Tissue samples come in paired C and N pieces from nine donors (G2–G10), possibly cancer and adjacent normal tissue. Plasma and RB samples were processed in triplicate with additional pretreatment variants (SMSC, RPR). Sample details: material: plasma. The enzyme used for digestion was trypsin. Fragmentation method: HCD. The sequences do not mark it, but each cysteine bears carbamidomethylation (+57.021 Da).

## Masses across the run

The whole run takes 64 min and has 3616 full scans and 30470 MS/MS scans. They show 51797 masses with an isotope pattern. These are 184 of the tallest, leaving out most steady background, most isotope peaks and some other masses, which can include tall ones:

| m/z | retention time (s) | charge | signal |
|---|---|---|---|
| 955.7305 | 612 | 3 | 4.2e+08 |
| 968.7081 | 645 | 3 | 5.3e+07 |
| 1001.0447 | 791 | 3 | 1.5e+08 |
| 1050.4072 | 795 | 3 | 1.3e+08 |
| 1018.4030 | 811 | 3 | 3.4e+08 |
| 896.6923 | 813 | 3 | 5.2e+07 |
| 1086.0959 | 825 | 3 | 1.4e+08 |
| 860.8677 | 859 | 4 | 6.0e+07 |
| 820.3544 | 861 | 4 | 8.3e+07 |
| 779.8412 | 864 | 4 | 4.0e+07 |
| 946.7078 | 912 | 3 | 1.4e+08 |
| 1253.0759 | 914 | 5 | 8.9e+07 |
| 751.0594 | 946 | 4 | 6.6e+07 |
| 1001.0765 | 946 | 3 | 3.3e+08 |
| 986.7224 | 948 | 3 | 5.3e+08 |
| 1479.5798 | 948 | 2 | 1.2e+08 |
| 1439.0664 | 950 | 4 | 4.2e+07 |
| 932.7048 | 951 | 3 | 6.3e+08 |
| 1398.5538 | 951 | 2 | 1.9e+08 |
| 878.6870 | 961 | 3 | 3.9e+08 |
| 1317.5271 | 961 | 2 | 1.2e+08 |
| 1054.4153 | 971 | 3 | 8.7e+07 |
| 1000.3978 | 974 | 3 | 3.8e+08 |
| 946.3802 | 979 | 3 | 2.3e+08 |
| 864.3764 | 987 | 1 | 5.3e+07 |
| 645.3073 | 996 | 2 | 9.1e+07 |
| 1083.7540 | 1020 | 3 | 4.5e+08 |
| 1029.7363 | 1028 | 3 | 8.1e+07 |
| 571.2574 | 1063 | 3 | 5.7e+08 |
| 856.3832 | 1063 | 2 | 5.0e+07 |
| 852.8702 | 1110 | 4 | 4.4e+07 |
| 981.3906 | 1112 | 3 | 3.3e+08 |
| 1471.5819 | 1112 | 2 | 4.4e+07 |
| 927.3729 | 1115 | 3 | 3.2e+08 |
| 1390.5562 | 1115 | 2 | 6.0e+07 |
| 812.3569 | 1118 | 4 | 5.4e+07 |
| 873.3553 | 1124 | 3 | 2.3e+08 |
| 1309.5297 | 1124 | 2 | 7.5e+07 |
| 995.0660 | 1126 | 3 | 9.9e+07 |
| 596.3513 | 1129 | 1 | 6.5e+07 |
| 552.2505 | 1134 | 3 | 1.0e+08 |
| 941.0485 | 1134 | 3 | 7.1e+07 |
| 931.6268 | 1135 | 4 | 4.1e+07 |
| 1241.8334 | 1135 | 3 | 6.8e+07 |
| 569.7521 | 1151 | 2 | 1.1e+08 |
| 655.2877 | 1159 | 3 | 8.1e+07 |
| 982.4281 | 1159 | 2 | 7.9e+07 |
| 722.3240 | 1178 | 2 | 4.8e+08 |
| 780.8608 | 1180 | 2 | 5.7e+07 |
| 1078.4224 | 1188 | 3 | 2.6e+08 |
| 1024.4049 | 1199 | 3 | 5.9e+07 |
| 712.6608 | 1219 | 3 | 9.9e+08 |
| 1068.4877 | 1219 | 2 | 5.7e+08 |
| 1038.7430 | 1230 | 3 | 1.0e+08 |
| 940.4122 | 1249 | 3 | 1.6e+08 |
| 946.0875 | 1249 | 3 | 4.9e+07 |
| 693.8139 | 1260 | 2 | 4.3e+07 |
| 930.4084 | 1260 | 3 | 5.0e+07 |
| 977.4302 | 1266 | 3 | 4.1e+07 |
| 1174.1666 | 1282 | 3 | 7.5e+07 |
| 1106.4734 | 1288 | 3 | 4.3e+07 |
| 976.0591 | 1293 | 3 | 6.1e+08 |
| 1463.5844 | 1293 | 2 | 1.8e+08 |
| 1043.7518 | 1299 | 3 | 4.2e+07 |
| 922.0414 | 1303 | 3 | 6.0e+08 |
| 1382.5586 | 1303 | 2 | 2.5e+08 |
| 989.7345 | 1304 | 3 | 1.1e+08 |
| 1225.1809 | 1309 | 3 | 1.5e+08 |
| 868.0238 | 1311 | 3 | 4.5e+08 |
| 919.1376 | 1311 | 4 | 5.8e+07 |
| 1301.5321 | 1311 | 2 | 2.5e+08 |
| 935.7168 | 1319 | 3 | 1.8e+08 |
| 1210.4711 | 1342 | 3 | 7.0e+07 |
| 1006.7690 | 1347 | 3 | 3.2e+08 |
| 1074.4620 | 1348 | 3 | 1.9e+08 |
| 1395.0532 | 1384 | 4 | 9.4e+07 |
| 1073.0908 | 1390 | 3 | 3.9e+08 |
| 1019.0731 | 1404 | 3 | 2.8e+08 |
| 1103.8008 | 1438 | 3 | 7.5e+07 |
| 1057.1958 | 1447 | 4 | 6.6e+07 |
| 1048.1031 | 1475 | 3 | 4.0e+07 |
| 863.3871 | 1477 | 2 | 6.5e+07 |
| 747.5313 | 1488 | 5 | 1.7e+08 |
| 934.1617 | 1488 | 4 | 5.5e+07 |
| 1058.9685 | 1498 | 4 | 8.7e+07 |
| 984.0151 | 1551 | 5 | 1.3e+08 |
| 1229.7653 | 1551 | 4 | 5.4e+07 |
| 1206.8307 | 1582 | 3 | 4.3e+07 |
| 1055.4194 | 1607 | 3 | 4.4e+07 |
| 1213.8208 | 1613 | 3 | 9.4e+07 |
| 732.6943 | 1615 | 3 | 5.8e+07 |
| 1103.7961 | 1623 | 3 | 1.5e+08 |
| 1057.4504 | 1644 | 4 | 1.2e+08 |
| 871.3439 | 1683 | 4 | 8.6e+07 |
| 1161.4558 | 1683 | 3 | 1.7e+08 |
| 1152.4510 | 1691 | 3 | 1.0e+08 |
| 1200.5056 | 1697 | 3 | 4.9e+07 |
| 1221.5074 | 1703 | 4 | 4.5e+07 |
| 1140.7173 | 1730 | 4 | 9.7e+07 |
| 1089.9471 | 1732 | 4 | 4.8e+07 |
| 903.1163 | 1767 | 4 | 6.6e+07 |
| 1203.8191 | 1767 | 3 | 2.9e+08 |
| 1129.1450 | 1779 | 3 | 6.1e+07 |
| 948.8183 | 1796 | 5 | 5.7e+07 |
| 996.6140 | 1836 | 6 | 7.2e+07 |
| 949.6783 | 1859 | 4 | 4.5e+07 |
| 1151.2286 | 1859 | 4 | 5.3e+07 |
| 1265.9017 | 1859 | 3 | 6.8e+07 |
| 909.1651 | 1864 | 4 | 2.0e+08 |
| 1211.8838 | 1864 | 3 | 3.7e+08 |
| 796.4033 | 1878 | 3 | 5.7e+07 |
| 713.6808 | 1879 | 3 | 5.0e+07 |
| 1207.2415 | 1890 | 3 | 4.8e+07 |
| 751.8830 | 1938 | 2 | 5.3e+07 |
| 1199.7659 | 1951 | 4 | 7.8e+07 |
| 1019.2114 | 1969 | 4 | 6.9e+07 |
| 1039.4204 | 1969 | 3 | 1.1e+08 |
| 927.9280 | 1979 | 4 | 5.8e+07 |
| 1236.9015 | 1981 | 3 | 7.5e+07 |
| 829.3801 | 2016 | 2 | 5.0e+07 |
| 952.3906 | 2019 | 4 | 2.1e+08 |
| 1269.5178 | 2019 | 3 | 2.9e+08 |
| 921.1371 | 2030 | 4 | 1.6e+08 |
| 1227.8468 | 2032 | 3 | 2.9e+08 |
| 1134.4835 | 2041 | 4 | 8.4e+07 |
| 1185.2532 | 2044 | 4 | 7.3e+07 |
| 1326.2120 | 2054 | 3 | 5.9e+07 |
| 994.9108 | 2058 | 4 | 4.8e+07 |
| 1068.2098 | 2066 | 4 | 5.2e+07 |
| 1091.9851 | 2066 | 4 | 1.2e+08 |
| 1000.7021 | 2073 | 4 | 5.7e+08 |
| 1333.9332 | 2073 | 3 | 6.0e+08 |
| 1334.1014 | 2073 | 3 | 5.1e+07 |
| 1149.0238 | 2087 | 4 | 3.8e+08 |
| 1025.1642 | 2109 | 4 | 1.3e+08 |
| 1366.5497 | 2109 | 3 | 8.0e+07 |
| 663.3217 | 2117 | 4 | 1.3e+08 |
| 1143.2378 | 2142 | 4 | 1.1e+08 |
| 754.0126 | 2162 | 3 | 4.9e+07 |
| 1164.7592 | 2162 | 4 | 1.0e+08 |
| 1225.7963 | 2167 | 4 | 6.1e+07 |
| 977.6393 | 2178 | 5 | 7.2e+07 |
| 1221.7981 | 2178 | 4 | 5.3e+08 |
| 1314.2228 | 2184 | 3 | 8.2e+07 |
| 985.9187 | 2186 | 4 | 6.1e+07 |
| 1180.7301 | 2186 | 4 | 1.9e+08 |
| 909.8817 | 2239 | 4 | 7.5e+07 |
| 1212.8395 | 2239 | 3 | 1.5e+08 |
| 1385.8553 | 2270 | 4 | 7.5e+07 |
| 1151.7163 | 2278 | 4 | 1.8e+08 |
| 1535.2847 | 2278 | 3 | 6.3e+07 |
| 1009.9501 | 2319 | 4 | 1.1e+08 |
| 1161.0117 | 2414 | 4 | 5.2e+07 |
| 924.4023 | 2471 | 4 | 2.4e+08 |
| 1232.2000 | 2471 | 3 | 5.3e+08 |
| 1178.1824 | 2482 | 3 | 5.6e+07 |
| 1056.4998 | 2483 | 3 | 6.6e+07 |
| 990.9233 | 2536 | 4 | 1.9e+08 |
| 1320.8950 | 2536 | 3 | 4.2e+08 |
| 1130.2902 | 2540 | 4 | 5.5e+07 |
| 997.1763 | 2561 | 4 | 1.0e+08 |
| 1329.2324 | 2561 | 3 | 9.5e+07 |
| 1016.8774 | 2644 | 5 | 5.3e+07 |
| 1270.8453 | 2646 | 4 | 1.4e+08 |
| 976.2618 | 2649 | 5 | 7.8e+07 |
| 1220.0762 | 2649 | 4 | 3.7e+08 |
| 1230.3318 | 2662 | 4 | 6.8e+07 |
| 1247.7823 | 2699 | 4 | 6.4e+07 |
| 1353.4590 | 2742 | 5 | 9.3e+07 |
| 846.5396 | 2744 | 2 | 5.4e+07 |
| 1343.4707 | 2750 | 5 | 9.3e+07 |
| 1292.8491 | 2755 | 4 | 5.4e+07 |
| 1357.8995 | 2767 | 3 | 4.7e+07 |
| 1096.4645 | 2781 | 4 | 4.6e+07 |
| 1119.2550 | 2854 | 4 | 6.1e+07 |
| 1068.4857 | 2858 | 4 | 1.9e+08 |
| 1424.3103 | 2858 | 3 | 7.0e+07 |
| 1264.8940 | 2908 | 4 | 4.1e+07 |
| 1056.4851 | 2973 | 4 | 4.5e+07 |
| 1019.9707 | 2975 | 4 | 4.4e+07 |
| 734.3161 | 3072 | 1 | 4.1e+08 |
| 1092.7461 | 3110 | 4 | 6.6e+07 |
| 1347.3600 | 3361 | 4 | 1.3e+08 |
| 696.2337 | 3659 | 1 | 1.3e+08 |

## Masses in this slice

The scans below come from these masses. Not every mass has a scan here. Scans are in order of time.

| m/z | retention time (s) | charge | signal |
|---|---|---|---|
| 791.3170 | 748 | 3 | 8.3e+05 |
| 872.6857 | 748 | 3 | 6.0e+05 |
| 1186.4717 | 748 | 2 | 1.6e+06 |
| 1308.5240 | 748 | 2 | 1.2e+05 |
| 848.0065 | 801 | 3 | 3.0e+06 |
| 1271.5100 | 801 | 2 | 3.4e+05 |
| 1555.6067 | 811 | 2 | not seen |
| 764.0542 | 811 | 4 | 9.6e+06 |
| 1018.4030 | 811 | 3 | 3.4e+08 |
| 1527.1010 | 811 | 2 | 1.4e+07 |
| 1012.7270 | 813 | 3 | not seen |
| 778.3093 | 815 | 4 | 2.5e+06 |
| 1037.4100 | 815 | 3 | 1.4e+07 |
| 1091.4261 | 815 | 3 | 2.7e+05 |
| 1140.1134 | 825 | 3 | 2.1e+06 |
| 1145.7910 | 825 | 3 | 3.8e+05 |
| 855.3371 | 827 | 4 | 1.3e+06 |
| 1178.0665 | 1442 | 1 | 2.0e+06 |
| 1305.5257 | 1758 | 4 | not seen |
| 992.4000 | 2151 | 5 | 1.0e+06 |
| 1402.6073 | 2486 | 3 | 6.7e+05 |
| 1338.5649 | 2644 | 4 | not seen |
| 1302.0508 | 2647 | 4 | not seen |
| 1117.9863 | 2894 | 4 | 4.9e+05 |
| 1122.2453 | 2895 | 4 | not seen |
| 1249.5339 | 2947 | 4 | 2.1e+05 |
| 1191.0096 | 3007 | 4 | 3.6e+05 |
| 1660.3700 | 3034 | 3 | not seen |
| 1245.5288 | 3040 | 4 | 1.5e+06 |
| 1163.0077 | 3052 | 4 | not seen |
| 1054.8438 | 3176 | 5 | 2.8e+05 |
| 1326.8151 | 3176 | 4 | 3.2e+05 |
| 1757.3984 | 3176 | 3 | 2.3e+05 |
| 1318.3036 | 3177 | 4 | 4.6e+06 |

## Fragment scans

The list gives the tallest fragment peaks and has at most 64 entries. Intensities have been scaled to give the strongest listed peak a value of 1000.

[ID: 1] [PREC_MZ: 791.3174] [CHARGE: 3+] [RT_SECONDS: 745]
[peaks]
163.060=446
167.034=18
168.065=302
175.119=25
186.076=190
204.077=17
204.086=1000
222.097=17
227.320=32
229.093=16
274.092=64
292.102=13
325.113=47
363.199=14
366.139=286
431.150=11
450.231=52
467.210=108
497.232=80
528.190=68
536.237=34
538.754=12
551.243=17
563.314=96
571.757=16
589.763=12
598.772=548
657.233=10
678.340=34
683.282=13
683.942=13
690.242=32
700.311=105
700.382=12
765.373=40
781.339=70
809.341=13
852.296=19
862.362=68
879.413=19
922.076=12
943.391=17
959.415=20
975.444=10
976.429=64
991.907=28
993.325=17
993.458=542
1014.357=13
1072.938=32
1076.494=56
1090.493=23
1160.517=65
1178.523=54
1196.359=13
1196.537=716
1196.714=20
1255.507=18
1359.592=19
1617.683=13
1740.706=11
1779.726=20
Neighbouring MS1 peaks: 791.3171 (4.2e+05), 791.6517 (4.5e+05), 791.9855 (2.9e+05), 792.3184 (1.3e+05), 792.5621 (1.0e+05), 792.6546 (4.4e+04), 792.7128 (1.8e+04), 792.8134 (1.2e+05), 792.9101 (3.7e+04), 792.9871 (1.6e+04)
Ranked matches:
1. NNSDISSTR, glycosylated (about 1378 Da of glycan, composition uncertain) 0.90
Labelled peaks:
HexNAc-2H2O 168.065
y1 175.119
HexNAc-H2O 186.076
HexNAc 204.086
b2 229.093
y3 363.199
HexHexNAc 366.139
b4 431.150
y4 450.231
Y2 3+ 467.210
Y0 2+ 497.232
Hex2HexNAc 528.190
y5 563.314
Y1 2+ 598.772
y6 678.340
Y2 2+ 700.311
y7 765.373
Y3 2+ 781.339
Y4 2+ 862.362
y8 879.413
Y5 2+ 943.391
Y0 993.458
Y1 1196.537

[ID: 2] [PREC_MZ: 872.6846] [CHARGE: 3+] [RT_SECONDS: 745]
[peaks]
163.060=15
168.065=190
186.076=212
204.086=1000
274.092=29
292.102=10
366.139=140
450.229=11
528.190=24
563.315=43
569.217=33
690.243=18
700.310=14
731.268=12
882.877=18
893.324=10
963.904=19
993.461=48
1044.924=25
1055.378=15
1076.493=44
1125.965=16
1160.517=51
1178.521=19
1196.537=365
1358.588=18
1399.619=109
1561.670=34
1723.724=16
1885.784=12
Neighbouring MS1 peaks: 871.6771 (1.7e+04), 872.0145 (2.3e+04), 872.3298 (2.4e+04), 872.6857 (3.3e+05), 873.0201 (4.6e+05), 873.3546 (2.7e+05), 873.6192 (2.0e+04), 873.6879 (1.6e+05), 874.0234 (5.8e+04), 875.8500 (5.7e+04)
Ranked matches:
1. NNSDISSTR with an N-glycan of about 1623 Da, composition not settled 0.90
Labelled peaks:
HexNAc-2H2O 168.065
HexNAc-H2O 186.076
HexNAc 204.086
HexHexNAc 366.139
y4 450.229
Hex2HexNAc 528.190
y5 563.315
Y2 2+ 700.310
Y0 993.461
Y1 1196.537
Y2 1399.619
Y3 1561.670
Y4 1723.724
Y5 1885.784

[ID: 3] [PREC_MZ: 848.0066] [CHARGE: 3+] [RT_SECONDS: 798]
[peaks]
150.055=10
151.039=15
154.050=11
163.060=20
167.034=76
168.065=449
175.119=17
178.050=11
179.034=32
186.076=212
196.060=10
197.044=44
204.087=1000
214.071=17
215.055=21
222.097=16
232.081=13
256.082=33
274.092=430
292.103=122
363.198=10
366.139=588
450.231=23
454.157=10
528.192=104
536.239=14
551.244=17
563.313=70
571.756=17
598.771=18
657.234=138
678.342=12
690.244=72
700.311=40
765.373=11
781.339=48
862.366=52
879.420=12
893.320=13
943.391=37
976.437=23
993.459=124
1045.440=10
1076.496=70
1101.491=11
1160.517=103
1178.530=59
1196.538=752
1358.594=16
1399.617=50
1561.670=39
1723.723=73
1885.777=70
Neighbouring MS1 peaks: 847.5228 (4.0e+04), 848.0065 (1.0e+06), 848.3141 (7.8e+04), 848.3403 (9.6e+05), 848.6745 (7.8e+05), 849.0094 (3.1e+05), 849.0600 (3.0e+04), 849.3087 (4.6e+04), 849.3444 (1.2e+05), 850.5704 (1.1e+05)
Ranked matches:
1. N(HexNAc3Hex4NeuAc1)NSDISSTR 0.90
Labelled peaks:
HexNAc-2H2O 168.065
y1 175.119
HexNAc-H2O 186.076
HexNAc 204.087
NeuAc-H2O 274.092
NeuAc 292.103
y3 363.198
HexHexNAc 366.139
y4 450.231
Hex2HexNAc 528.192
y5 563.313
Y1 2+ 598.771
HexHexNAcNeuAc 657.234
y6 678.342
Y2 2+ 700.311
y7 765.373
Y3 2+ 781.339
Y4 2+ 862.366
y8 879.420
Y5 2+ 943.391
Y0 993.459
Y1 1196.538
Y2 1399.617
Y3 1561.670
Y4 1723.723
Y5 1885.777

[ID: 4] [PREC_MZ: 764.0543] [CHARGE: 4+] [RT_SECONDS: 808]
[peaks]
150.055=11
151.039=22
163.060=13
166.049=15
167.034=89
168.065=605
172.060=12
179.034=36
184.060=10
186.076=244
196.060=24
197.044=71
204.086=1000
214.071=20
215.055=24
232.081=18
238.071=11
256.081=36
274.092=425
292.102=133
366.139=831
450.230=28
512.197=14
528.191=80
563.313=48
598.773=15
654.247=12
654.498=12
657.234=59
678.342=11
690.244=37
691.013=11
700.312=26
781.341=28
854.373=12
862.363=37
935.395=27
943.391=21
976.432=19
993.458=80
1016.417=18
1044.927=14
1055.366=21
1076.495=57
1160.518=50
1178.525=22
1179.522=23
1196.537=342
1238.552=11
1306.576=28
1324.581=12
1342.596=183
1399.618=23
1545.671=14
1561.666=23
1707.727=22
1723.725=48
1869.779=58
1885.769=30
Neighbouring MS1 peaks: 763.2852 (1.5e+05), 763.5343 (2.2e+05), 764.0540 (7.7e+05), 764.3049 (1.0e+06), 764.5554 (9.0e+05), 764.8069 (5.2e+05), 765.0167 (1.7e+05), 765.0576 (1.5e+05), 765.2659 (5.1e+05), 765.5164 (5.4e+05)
Ranked matches:
1. N(HexNAc4Hex5Fuc1NeuAc1)NSDISSTR 0.90
Labelled peaks:
HexNAc-2H2O 168.065
HexNAc-H2O 186.076
HexNAc 204.086
NeuAc-H2O 274.092
NeuAc 292.102
HexHexNAc 366.139
y4 450.230
HexHexNAcFuc 512.197
Hex2HexNAc 528.191
y5 563.313
Y1 2+ 598.773
HexHexNAcNeuAc 657.234
y6 678.342
Y2 2+ 700.312
Y3 2+ 781.341
Y4 2+ 862.363
Y5 2+ 943.391
Y0 993.458
Y1 1196.537
Y1+Fuc 1342.596
Y2 1399.618
Y2+Fuc 1545.671
Y3 1561.666
Y4 1723.725
Y5 1885.769

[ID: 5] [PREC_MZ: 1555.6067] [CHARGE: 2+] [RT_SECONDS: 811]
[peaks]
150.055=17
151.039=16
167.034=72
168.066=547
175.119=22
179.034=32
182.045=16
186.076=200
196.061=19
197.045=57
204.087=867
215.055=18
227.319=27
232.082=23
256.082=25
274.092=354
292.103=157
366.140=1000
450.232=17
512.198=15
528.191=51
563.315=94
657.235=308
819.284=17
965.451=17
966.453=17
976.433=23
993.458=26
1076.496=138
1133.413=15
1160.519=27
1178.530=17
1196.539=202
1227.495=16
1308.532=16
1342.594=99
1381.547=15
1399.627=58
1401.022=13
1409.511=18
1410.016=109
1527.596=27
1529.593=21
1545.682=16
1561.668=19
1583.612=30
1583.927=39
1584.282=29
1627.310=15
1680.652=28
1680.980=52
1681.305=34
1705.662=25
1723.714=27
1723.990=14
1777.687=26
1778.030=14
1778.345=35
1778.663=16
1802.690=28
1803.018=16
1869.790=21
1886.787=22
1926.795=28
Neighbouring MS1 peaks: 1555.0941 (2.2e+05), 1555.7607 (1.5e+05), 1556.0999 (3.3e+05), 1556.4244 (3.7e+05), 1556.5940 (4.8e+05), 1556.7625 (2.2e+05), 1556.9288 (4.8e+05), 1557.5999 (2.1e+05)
Ranked matches:
1. NNSDISSTR carrying about 2117 Da of N-glycan of unsettled composition 0.90
Labelled peaks:
HexNAc-2H2O 168.066
y1 175.119
HexNAc-H2O 186.076
HexNAc 204.087
NeuAc-H2O 274.092
NeuAc 292.103
HexHexNAc 366.140
y4 450.232
Hex2HexNAc 528.191
y5 563.315
HexHexNAcNeuAc 657.235
Y0 993.458
Y1 1196.539
Y2 1399.627
Y3 1561.668
Y4 1723.714

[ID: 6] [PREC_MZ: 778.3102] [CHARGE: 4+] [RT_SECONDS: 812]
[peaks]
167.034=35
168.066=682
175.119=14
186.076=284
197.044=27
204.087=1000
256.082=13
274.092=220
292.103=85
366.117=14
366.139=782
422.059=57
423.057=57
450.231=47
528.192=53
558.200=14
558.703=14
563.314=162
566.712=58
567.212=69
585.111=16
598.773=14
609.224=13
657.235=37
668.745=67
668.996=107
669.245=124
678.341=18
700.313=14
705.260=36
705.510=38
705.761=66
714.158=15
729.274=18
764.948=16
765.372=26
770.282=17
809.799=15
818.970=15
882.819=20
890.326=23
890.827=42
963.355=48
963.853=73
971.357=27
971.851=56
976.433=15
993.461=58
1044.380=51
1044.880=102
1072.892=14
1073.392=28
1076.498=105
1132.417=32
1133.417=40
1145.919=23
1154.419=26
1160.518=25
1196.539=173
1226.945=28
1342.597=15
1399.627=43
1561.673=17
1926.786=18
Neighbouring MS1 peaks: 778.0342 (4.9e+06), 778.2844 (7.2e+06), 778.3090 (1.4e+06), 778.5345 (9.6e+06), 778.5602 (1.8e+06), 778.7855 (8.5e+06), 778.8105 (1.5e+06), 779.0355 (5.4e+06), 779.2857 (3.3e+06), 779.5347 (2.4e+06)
Ranked matches:
1. NNSDISSTR, glycosylated (about 2117 Da of glycan, composition uncertain) 0.90
Labelled peaks:
HexNAc-2H2O 168.066
y1 175.119
HexNAc-H2O 186.076
HexNAc 204.087
NeuAc-H2O 274.092
NeuAc 292.103
HexHexNAc 366.139
y4 450.231
Hex2HexNAc 528.192
y5 563.314
Y1 2+ 598.773
HexHexNAcNeuAc 657.235
y6 678.341
Y2 2+ 700.313
y7 765.372
Y0 993.461
Y1 1196.539
Y2 1399.627
Y3 1561.673

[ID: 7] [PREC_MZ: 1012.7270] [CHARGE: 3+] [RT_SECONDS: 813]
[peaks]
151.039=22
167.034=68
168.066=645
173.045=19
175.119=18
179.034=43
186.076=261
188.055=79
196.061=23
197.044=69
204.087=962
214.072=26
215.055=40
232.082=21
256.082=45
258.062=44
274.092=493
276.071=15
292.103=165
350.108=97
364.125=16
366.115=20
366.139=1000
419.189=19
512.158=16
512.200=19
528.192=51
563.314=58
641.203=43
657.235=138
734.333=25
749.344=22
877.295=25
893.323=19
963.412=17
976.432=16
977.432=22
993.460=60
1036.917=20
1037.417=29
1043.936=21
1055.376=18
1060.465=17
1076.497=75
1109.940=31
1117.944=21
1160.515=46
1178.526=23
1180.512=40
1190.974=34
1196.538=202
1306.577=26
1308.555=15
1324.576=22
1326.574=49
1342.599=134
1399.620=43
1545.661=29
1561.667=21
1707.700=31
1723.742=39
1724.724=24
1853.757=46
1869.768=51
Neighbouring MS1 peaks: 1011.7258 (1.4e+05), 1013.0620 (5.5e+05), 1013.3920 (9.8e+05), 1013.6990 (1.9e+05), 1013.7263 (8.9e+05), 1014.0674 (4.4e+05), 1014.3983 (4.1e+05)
Ranked matches:
1. NNSDISSTR carrying about 2043 Da of N-glycan of unsettled composition 0.90
Labelled peaks:
HexNAc-2H2O 168.066
y1 175.119
HexNAc-H2O 186.076
HexNAc 204.087
NeuAc-H2O 274.092
NeuAc 292.103
HexHexNAc 366.139
Hex2HexNAc 528.192
y5 563.314
HexHexNAcNeuAc 657.235
Y0 993.460
Y1 1196.538
Y2 1399.620
Y3 1561.667
Y4 1723.742

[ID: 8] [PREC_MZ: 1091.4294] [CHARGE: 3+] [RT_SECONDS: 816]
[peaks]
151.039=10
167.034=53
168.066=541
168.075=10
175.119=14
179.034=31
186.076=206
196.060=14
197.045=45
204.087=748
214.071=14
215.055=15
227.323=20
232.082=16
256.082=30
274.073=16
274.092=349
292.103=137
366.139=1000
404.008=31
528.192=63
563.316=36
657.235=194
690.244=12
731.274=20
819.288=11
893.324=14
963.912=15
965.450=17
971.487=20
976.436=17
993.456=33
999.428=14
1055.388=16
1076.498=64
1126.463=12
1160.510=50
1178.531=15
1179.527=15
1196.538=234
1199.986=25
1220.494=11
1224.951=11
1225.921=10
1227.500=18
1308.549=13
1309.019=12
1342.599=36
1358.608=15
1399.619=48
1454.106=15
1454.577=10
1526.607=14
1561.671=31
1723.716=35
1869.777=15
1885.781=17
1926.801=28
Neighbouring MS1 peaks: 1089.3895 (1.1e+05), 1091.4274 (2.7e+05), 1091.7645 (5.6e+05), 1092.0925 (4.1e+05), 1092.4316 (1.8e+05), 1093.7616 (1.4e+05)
Ranked matches:
1. NNSDISSTR with an N-glycan of about 2279 Da, composition not settled 0.90
Labelled peaks:
HexNAc-2H2O 168.066
y1 175.119
HexNAc-H2O 186.076
HexNAc 204.087
NeuAc-H2O 274.092
NeuAc 292.103
HexHexNAc 366.139
Hex2HexNAc 528.192
y5 563.316
HexHexNAcNeuAc 657.235
Y0 993.456
Y1 1196.538
Y2 1399.619
Y3 1561.671
Y4 1723.716
Y5 1885.781

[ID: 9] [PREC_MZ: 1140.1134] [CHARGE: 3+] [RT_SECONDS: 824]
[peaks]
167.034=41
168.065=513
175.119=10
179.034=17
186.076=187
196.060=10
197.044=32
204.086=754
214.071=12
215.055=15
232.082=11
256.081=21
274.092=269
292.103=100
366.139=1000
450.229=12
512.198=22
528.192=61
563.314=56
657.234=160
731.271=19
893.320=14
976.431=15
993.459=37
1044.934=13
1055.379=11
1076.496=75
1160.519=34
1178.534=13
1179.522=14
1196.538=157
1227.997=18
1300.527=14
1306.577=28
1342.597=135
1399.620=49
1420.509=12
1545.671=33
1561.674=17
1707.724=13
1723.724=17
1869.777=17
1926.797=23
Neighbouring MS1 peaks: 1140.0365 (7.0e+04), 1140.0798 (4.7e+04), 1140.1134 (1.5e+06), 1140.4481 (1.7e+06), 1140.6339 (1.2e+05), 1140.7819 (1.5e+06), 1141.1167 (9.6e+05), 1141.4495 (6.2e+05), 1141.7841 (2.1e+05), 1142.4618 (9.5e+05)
Ranked matches:
1. N(HexNAc5Hex6Fuc1NeuAc1)NSDISSTR 0.90
Labelled peaks:
HexNAc-2H2O 168.065
y1 175.119
HexNAc-H2O 186.076
HexNAc 204.086
NeuAc-H2O 274.092
NeuAc 292.103
HexHexNAc 366.139
y4 450.229
HexHexNAcFuc 512.198
Hex2HexNAc 528.192
y5 563.314
HexHexNAcNeuAc 657.234
Y0 993.459
Y1 1196.538
Y1+Fuc 1342.597
Y2 1399.620
Y2+Fuc 1545.671
Y3 1561.674
Y4 1723.724

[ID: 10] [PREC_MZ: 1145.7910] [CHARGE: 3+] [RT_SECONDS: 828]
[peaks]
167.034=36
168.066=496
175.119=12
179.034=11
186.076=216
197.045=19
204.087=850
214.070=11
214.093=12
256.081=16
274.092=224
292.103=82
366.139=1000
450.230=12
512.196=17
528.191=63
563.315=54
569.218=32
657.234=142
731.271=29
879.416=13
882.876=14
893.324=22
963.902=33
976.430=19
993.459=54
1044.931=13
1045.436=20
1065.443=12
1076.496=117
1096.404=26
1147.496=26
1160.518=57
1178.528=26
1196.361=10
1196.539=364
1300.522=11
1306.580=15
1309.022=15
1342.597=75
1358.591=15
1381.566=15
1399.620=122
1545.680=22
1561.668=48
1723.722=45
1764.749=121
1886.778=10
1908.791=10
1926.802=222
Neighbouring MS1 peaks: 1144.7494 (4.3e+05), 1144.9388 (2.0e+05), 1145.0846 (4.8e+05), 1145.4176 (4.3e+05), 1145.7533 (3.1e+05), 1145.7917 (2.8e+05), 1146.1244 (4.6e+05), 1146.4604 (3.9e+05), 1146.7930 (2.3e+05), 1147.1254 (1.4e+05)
Ranked matches:
1. NNSDISSTR carrying about 2442 Da of N-glycan of unsettled composition 0.90
Labelled peaks:
HexNAc-2H2O 168.066
y1 175.119
HexNAc-H2O 186.076
HexNAc 204.087
HexHexNAc 366.139
y4 450.230
HexHexNAcFuc 512.196
Hex2HexNAc 528.191
y5 563.315
y8 879.416
Y0 993.459
Y1 1196.539
Y1+Fuc 1342.597
Y2 1399.620
Y2+Fuc 1545.680
Y3 1561.668
Y4 1723.722

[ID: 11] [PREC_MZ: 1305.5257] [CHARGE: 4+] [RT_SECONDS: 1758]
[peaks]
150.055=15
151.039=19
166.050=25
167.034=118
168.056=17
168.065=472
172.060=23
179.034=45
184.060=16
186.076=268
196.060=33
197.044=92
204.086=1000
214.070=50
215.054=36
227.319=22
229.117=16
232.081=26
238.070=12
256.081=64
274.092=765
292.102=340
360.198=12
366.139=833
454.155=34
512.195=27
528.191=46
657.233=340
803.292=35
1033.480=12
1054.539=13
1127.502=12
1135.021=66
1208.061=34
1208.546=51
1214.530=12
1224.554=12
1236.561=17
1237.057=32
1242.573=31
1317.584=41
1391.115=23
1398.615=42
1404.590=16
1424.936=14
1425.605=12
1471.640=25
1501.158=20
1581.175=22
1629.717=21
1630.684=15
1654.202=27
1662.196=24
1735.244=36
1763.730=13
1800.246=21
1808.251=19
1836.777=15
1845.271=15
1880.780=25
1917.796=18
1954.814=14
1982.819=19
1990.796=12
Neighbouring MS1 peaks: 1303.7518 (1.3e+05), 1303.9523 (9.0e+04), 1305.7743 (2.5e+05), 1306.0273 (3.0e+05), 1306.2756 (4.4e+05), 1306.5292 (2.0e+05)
Ranked matches: none found

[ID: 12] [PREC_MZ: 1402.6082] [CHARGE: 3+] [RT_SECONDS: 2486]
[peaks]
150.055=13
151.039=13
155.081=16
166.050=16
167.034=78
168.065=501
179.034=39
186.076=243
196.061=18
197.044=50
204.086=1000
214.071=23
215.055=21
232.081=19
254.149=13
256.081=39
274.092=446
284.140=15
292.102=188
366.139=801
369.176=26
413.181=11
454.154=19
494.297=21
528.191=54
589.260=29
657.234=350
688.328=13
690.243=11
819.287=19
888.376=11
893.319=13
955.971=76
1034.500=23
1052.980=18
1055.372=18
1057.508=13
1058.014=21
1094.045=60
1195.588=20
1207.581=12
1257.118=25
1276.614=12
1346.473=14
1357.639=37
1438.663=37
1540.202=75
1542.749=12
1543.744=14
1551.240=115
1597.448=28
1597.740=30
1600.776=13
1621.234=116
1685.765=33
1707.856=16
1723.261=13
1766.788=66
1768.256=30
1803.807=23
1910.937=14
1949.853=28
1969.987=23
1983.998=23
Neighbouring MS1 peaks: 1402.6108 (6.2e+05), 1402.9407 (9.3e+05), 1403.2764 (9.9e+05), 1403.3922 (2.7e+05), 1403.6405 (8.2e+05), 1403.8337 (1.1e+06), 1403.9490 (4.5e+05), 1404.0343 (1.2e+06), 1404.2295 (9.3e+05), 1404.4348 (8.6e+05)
Ranked matches: unassigned

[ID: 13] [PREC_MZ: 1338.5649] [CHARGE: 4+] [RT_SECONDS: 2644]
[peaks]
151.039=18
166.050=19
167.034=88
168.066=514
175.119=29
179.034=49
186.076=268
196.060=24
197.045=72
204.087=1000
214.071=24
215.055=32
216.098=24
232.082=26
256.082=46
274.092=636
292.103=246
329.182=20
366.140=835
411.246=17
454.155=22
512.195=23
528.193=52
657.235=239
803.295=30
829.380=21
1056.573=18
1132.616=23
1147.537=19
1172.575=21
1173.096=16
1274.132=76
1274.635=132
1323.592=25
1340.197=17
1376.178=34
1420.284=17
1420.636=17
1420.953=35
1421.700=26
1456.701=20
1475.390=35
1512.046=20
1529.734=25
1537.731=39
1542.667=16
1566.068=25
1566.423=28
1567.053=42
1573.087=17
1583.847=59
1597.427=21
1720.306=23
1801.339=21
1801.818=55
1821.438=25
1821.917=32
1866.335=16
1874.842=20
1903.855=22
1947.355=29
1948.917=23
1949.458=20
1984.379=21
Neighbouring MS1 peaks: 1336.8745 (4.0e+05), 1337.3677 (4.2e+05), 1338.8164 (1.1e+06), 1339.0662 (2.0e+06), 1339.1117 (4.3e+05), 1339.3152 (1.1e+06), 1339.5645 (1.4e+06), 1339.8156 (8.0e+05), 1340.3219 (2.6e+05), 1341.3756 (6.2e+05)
Ranked matches:
1. SQILEGLGFN(HexNAc5Hex6Fuc1NeuAc3)LTELSESDVHR 0.90
Labelled peaks:
HexNAc-2H2O 168.066
y1 175.119
HexNAc-H2O 186.076
HexNAc 204.087
b2 216.098
NeuAc-H2O 274.092
NeuAc 292.103
b3 329.182
HexHexNAc 366.140
y3 411.246
HexHexNAcFuc 512.195
Hex2HexNAc 528.193
HexHexNAcNeuAc 657.235
y7 829.380
Y1 2+ 1274.132
Y1 2+ 13C 1274.635
Y3 2+ 1456.701
y13-NH3 1529.734
Y4 2+ 1537.731

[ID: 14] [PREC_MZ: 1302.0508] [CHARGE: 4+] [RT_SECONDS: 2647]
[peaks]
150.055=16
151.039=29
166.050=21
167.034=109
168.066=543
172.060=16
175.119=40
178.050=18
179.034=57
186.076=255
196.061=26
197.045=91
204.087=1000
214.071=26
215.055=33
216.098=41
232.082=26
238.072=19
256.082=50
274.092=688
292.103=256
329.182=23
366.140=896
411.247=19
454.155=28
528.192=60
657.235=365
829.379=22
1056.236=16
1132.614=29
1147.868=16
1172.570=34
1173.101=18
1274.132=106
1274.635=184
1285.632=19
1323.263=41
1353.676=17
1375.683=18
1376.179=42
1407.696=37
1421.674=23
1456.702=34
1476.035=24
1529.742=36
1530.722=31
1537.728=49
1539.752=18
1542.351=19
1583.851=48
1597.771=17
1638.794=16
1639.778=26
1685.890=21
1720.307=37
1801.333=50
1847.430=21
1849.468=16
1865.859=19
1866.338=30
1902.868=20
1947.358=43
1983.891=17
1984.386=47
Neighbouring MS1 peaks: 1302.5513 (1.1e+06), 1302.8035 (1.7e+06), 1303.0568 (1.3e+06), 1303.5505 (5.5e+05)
Ranked matches:
1. SQILEGLGFN(HexNAc5Hex6NeuAc3)LTELSESDVHR 0.90
Labelled peaks:
HexNAc-2H2O 168.066
y1 175.119
HexNAc-H2O 186.076
HexNAc 204.087
b2 216.098
NeuAc-H2O 274.092
NeuAc 292.103
b3 329.182
HexHexNAc 366.140
y3 411.247
Hex2HexNAc 528.192
HexHexNAcNeuAc 657.235
y7 829.379
Y1 2+ 1274.132
Y1 2+ 13C 1274.635
y11 1285.632
Y2 2+ 1375.683
Y2 2+ 13C 1376.179
Y3 2+ 1456.702
Y4 2+ 1537.728

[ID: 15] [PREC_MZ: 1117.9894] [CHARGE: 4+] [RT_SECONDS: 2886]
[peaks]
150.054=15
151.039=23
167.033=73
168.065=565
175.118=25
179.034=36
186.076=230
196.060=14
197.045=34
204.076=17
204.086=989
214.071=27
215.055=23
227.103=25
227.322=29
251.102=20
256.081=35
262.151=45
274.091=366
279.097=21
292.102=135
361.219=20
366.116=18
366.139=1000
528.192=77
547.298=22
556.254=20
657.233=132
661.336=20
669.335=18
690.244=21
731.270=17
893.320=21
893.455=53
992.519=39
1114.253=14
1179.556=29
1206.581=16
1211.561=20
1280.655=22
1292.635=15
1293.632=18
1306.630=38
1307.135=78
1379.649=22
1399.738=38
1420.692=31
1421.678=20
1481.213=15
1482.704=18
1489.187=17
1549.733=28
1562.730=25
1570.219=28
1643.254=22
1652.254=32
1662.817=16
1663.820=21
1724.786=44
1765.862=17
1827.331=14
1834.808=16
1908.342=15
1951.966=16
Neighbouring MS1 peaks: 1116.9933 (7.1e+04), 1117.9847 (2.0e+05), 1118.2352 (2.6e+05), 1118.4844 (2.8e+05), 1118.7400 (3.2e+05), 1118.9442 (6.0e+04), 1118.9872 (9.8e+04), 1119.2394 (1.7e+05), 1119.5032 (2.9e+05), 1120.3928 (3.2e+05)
Ranked matches:
1. MLN(HexNAc4Hex5Fuc1NeuAc1)TSSLLEQLNEQFNWVSR 0.90
Labelled peaks:
HexNAc-2H2O 168.065
y1 175.118
HexNAc-H2O 186.076
HexNAc 204.086
y2 262.151
NeuAc-H2O 274.091
NeuAc 292.102
y3 361.219
HexHexNAc 366.139
Hex2HexNAc 528.192
y4 547.298
HexHexNAcNeuAc 657.233
y5 661.336
y9 1179.556
y10 1292.635
y10 13C 1293.632
Y1 2+ 1306.630
Y1 2+ 13C 1307.135
y11 1420.692
Y2+Fuc 2+ 1481.213
Y3 2+ 1489.187
y12 1549.733
Y4 2+ 1570.219
y13 1662.817
y13 13C 1663.820

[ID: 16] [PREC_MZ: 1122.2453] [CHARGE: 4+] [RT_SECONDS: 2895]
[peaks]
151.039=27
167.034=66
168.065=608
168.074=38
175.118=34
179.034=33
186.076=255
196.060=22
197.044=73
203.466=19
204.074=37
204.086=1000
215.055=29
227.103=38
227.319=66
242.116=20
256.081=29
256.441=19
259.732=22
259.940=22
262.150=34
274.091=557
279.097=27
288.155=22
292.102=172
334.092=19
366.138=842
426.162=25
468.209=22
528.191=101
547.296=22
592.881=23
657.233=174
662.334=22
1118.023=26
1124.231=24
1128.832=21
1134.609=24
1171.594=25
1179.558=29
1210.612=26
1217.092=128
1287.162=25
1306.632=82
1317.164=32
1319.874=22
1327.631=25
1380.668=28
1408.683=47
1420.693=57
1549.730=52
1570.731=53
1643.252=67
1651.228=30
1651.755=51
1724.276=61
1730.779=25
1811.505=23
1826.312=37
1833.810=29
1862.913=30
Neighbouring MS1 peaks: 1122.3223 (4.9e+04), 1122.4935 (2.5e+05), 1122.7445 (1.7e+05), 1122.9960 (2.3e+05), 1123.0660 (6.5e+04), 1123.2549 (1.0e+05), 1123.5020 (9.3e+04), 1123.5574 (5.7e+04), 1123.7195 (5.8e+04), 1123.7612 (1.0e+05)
Ranked matches:
1. MLNTSSLLEQLNEQFNWVSR with an N-glycan of about 2077 Da, composition not settled 0.90
Labelled peaks:
HexNAc-2H2O 168.065
y1 175.118
HexNAc-H2O 186.076
HexNAc 204.086
y2 262.150
SSL internal 288.155
HexHexNAc 366.138
Hex2HexNAc 528.191
y4 547.296
y9 1179.558
Y1 2+ 1306.632
y11 1420.693
y12 1549.730
Y5 2+ 1651.228
b16 1862.913

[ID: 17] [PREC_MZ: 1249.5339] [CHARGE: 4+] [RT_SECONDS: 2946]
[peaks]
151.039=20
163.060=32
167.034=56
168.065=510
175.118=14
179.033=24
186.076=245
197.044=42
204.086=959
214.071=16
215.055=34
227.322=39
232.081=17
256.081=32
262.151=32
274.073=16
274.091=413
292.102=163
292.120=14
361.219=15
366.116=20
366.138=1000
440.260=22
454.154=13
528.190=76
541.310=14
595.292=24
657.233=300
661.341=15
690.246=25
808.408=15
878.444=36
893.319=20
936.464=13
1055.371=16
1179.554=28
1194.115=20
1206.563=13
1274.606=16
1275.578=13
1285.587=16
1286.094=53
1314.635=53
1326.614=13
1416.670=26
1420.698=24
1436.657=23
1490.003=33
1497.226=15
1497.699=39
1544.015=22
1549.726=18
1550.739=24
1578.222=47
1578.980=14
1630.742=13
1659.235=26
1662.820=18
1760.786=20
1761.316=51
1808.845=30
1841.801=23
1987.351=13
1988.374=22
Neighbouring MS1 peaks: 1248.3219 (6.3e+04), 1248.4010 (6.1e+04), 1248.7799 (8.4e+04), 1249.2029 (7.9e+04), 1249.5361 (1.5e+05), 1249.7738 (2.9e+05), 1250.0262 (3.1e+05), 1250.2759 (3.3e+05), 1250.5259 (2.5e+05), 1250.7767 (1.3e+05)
Ranked matches:
1. M(ox)LN(HexNAc5Hex6NeuAc2)TSSLLEQLNEQFNWVSR 0.90
Labelled peaks:
HexNAc-2H2O 168.065
y1 175.118
HexNAc-H2O 186.076
HexNAc 204.086
y2 262.151
NeuAc-H2O 274.091
NeuAc 292.102
y3 361.219
HexHexNAc 366.138
Hex2HexNAc 528.190
HexHexNAcNeuAc 657.233
y5 661.341
y6 808.408
y7 936.464
y9 1179.554
Y1 2+ 1314.635
y11 1420.698
y12 1549.726
y12 13C 1550.739
Y4 2+ 1578.222
y13 1662.820

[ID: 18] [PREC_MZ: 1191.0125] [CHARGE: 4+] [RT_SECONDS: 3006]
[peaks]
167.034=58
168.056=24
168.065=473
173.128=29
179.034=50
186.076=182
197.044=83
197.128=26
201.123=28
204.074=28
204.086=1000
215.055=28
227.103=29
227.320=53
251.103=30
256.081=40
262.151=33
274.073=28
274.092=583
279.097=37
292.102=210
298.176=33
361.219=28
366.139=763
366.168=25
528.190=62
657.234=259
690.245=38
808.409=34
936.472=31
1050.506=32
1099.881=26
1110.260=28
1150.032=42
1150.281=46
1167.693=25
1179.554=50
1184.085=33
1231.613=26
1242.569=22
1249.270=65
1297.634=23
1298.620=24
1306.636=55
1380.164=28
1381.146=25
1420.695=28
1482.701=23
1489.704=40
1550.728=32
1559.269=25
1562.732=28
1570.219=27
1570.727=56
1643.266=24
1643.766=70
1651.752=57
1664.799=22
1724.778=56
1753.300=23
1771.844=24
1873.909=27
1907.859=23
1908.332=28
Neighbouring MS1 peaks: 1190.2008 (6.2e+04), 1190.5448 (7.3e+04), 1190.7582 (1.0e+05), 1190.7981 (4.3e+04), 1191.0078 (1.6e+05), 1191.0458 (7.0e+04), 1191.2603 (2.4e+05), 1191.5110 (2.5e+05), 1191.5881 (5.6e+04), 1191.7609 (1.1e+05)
Ranked matches:
1. MLNTSSLLEQLNEQFNWVSR carrying about 2352 Da of N-glycan of unsettled composition 0.90
Labelled peaks:
HexNAc-2H2O 168.065
SL-CO internal 173.128
HexNAc-H2O 186.076
SL internal 201.123
HexNAc 204.086
y2 262.151
NeuAc-H2O 274.092
NeuAc 292.102
y3 361.219
HexHexNAc 366.139
Hex2HexNAc 528.190
HexHexNAcNeuAc 657.234
y6 808.409
y7 936.472
y9 1179.554
Y1 2+ 1306.636
y11 1420.695
Y4 2+ 1570.219
Y4 2+ 13C 1570.727

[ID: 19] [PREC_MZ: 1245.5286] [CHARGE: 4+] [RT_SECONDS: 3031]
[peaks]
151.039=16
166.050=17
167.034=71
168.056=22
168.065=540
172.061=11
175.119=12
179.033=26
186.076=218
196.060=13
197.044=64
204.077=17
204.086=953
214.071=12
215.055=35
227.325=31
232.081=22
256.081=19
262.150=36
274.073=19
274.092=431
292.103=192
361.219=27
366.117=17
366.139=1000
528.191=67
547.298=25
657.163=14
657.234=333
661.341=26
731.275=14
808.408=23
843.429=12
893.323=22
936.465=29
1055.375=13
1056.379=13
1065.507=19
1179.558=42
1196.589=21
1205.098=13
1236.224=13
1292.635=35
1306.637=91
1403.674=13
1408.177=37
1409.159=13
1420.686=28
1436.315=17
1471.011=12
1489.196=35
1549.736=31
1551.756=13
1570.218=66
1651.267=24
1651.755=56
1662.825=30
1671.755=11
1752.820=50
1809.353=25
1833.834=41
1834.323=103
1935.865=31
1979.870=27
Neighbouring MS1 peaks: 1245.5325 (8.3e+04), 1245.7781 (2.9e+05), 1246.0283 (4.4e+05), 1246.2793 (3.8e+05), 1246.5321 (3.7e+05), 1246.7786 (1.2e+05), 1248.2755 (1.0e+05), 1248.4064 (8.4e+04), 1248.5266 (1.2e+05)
Ranked matches:
1. MLN(HexNAc5Hex6NeuAc2)TSSLLEQLNEQFNWVSR 0.90
Labelled peaks:
HexNAc-2H2O 168.065
y1 175.119
HexNAc-H2O 186.076
HexNAc 204.086
y2 262.150
NeuAc-H2O 274.092
NeuAc 292.103
y3 361.219
HexHexNAc 366.139
Hex2HexNAc 528.191
y4 547.298
HexHexNAcNeuAc 657.234
y5 661.341
y6 808.408
b8-NH3 843.429
y7 936.465
y8 1065.507
y9 1179.558
Y0 2+ 1205.098
y10 1292.635
Y1 2+ 1306.637
y11-NH3 1403.674
Y2 2+ 1408.177
y11 1420.686
Y3 2+ 1489.196
y12 1549.736
Y4 2+ 1570.218
y13 1662.825

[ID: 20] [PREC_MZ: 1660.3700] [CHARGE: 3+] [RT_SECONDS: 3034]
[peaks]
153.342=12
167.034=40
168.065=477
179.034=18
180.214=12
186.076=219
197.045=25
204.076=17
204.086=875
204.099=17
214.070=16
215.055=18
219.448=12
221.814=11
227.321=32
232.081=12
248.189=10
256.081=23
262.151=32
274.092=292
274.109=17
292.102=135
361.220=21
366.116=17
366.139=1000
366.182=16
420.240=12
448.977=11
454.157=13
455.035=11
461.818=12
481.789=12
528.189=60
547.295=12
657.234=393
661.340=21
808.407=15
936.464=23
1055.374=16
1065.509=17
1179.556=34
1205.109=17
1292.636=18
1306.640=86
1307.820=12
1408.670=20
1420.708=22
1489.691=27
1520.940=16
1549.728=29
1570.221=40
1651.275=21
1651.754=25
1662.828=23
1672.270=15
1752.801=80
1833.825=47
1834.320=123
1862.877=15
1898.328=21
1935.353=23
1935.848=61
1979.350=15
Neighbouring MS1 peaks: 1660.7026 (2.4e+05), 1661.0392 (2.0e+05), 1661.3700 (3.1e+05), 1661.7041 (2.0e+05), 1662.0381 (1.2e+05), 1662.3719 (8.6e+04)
Ranked matches:
1. MLN(HexNAc5Hex6NeuAc2)TSSLLEQLNEQFNWVSR 0.90
Labelled peaks:
HexNAc-2H2O 168.065
HexNAc-H2O 186.076
HexNAc 204.086
y2 262.151
NeuAc-H2O 274.092
NeuAc 292.102
y3 361.220
HexHexNAc 366.139
Hex2HexNAc 528.189
y4 547.295
HexHexNAcNeuAc 657.234
y5 661.340
y6 808.407
y7 936.464
y8 1065.509
y9 1179.556
Y0 2+ 1205.109
y10 1292.636
Y1 2+ 1306.640
y11 1420.708
y12 1549.728
Y4 2+ 1570.221
Y5 2+ 1651.275
y13 1662.828
b16 1862.877

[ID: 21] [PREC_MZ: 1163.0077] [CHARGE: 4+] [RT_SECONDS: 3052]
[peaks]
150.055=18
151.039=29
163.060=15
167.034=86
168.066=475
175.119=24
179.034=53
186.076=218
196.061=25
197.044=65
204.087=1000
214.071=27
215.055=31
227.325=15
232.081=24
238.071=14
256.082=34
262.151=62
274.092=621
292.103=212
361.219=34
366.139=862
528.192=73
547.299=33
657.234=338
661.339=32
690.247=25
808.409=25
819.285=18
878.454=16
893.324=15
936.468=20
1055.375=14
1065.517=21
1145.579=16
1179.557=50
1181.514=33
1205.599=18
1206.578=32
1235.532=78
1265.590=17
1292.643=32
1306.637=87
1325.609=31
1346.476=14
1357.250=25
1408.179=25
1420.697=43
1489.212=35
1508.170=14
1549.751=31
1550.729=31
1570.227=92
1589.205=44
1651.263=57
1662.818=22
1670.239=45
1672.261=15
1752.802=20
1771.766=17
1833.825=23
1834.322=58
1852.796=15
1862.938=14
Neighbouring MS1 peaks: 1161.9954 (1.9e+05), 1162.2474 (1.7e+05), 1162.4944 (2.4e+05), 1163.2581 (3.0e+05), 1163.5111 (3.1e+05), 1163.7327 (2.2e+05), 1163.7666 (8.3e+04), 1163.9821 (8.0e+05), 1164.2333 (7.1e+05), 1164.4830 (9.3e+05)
Ranked matches:
1. MLNTSSLLEQLNEQFNWVSR plus an N-glycan near 2239 Da; its composition is open, taking the precursor as the M+1 isotope peak 0.90
Labelled peaks:
HexNAc-2H2O 168.066
y1 175.119
HexNAc-H2O 186.076
HexNAc 204.087
y2 262.151
y3 361.219
HexHexNAc 366.139
Hex2HexNAc 528.192
y4 547.299
y5 661.339
y6 808.409
y7 936.468
y8 1065.517
y9 1179.557
y10 1292.643
Y1 2+ 1306.637
Y2 2+ 1408.179
y11 1420.697
Y3 2+ 1489.212
y12 1549.751
Y4 2+ 1570.227
Y5 2+ 1651.263
y13 1662.818
y15 1862.938

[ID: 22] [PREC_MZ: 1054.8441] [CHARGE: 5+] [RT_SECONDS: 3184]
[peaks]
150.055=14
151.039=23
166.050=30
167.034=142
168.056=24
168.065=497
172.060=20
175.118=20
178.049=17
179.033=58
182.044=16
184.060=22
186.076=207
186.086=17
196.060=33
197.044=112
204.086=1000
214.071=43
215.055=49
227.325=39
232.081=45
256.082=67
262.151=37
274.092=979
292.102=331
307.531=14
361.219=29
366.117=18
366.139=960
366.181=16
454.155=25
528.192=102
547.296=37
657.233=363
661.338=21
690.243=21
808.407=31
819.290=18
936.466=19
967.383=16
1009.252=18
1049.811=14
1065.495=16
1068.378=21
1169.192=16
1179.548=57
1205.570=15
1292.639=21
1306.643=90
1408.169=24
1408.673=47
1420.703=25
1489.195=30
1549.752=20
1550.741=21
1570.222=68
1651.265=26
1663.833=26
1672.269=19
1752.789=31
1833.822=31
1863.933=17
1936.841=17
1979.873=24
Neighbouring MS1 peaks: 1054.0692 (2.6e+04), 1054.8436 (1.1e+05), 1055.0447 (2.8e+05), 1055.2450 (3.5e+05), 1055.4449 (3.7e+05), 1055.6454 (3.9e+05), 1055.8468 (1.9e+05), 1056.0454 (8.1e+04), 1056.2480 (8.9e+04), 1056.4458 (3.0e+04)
Ranked matches:
1. MLN(HexNAc5Hex6NeuAc3)TSSLLEQLNEQFNWVSR 0.90
Labelled peaks:
HexNAc-2H2O 168.065
y1 175.118
HexNAc-H2O 186.076
HexNAc 204.086
y2 262.151
NeuAc-H2O 274.092
NeuAc 292.102
y3 361.219
HexHexNAc 366.139
Hex2HexNAc 528.192
y4 547.296
HexHexNAcNeuAc 657.233
y5 661.338
y6 808.407
y7 936.466
y8 1065.495
y9 1179.548
y10 1292.639
Y1 2+ 1306.643
Y2 2+ 1408.169
Y2 2+ 13C 1408.673
y11 1420.703
Y3 2+ 1489.195
y12 1549.752
Y4 2+ 1570.222
Y5 2+ 1651.265

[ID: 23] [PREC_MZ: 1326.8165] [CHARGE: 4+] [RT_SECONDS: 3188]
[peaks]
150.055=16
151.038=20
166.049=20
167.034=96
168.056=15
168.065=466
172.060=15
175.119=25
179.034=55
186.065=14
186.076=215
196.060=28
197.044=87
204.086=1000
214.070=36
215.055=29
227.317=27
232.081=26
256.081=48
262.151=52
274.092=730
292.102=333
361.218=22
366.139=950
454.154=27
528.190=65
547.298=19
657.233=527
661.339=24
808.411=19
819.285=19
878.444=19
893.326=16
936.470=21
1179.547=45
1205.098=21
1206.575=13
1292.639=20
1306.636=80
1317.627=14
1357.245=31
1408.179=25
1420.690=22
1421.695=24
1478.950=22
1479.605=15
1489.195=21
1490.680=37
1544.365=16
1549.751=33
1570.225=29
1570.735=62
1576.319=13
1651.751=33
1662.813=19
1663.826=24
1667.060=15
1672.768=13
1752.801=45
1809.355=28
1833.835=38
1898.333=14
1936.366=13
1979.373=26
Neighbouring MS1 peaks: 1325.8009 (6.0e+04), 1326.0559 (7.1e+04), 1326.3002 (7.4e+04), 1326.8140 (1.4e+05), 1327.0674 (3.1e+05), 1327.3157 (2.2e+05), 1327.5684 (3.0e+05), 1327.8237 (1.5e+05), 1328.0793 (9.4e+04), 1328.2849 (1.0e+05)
Ranked matches:
1. MLNTSSLLEQLNEQFNWVSR carrying about 2895 Da of N-glycan of unsettled composition 0.90
Labelled peaks:
HexNAc-2H2O 168.065
y1 175.119
HexNAc-H2O 186.076
HexNAc 204.086
y2 262.151
NeuAc-H2O 274.092
NeuAc 292.102
y3 361.218
HexHexNAc 366.139
Hex2HexNAc 528.190
y4 547.298
HexHexNAcNeuAc 657.233
y5 661.339
y6 808.411
y7 936.470
y9 1179.547
Y0 2+ 1205.098
y10 1292.639
Y1 2+ 1306.636
Y2 2+ 1408.179
y11 1420.690
y11 13C 1421.695
Y3 2+ 1489.195
y12 1549.751
Y4 2+ 1570.225
Y4 2+ 13C 1570.735
y13 1662.813
y13 13C 1663.826

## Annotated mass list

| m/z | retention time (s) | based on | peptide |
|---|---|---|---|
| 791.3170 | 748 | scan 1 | NNSDISSTR, glycosylated (about 1378 Da of glycan, composition uncertain) |
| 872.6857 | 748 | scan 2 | NNSDISSTR, glycosylated (about 1623 Da of glycan, composition uncertain) |
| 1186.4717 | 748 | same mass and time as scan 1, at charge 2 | NNSDISSTR, glycosylated (about 1378 Da of glycan, composition uncertain) |
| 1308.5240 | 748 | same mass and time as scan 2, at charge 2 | NNSDISSTR, glycosylated (about 1623 Da of glycan, composition uncertain) |
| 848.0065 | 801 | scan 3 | N(HexNAc3Hex4NeuAc1)NSDISSTR |
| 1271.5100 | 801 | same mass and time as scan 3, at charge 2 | N(HexNAc3Hex4NeuAc1)NSDISSTR |
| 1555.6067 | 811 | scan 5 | NNSDISSTR carrying about 2117 Da of N-glycan of unsettled composition |
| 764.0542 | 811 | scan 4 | N(HexNAc4Hex5Fuc1NeuAc1)NSDISSTR |
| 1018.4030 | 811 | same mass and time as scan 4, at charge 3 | N(HexNAc4Hex5Fuc1NeuAc1)NSDISSTR |
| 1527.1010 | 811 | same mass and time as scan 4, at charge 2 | N(HexNAc4Hex5Fuc1NeuAc1)NSDISSTR |
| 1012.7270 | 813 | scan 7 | NNSDISSTR with an N-glycan of about 2043 Da, composition not settled |
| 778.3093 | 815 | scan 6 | NNSDISSTR, glycosylated (about 2117 Da of glycan, composition uncertain) |
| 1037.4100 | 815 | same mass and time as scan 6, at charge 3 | NNSDISSTR carrying about 2117 Da of N-glycan of unsettled composition |
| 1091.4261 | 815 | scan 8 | NNSDISSTR plus an N-glycan near 2279 Da; its composition is open |
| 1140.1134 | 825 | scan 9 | N(HexNAc5Hex6Fuc1NeuAc1)NSDISSTR |
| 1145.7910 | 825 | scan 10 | NNSDISSTR, glycosylated (about 2442 Da of glycan, composition uncertain) |
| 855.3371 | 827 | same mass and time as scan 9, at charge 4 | N(HexNAc5Hex6Fuc1NeuAc1)NSDISSTR |
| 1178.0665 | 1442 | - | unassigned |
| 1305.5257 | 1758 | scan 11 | unassigned |
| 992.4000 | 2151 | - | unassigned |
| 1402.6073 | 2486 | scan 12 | unassigned |
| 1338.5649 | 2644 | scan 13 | SQILEGLGFN(HexNAc5Hex6Fuc1NeuAc3)LTELSESDVHR |
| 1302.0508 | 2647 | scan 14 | SQILEGLGFN(HexNAc5Hex6NeuAc3)LTELSESDVHR |
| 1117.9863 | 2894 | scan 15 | MLN(HexNAc4Hex5Fuc1NeuAc1)TSSLLEQLNEQFNWVSR |
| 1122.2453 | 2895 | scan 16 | MLNTSSLLEQLNEQFNWVSR, glycosylated (about 2077 Da of glycan, composition uncertain) |
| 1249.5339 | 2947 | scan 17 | M(ox)LN(HexNAc5Hex6NeuAc2)TSSLLEQLNEQFNWVSR |
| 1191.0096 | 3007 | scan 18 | MLNTSSLLEQLNEQFNWVSR, glycosylated (about 2352 Da of glycan, composition uncertain) |
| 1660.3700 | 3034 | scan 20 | MLN(HexNAc5Hex6NeuAc2)TSSLLEQLNEQFNWVSR |
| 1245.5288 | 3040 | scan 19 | MLN(HexNAc5Hex6NeuAc2)TSSLLEQLNEQFNWVSR |
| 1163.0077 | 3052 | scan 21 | MLNTSSLLEQLNEQFNWVSR plus an N-glycan near 2239 Da; its composition is open, taking the precursor as the M+1 isotope peak |
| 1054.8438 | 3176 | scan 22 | MLN(HexNAc5Hex6NeuAc3)TSSLLEQLNEQFNWVSR |
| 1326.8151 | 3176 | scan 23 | MLNTSSLLEQLNEQFNWVSR carrying about 2895 Da of N-glycan of unsettled composition |
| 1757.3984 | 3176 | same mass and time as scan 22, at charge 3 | MLN(HexNAc5Hex6NeuAc3)TSSLLEQLNEQFNWVSR |
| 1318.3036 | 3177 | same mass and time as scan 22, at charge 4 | MLN(HexNAc5Hex6NeuAc3)TSSLLEQLNEQFNWVSR |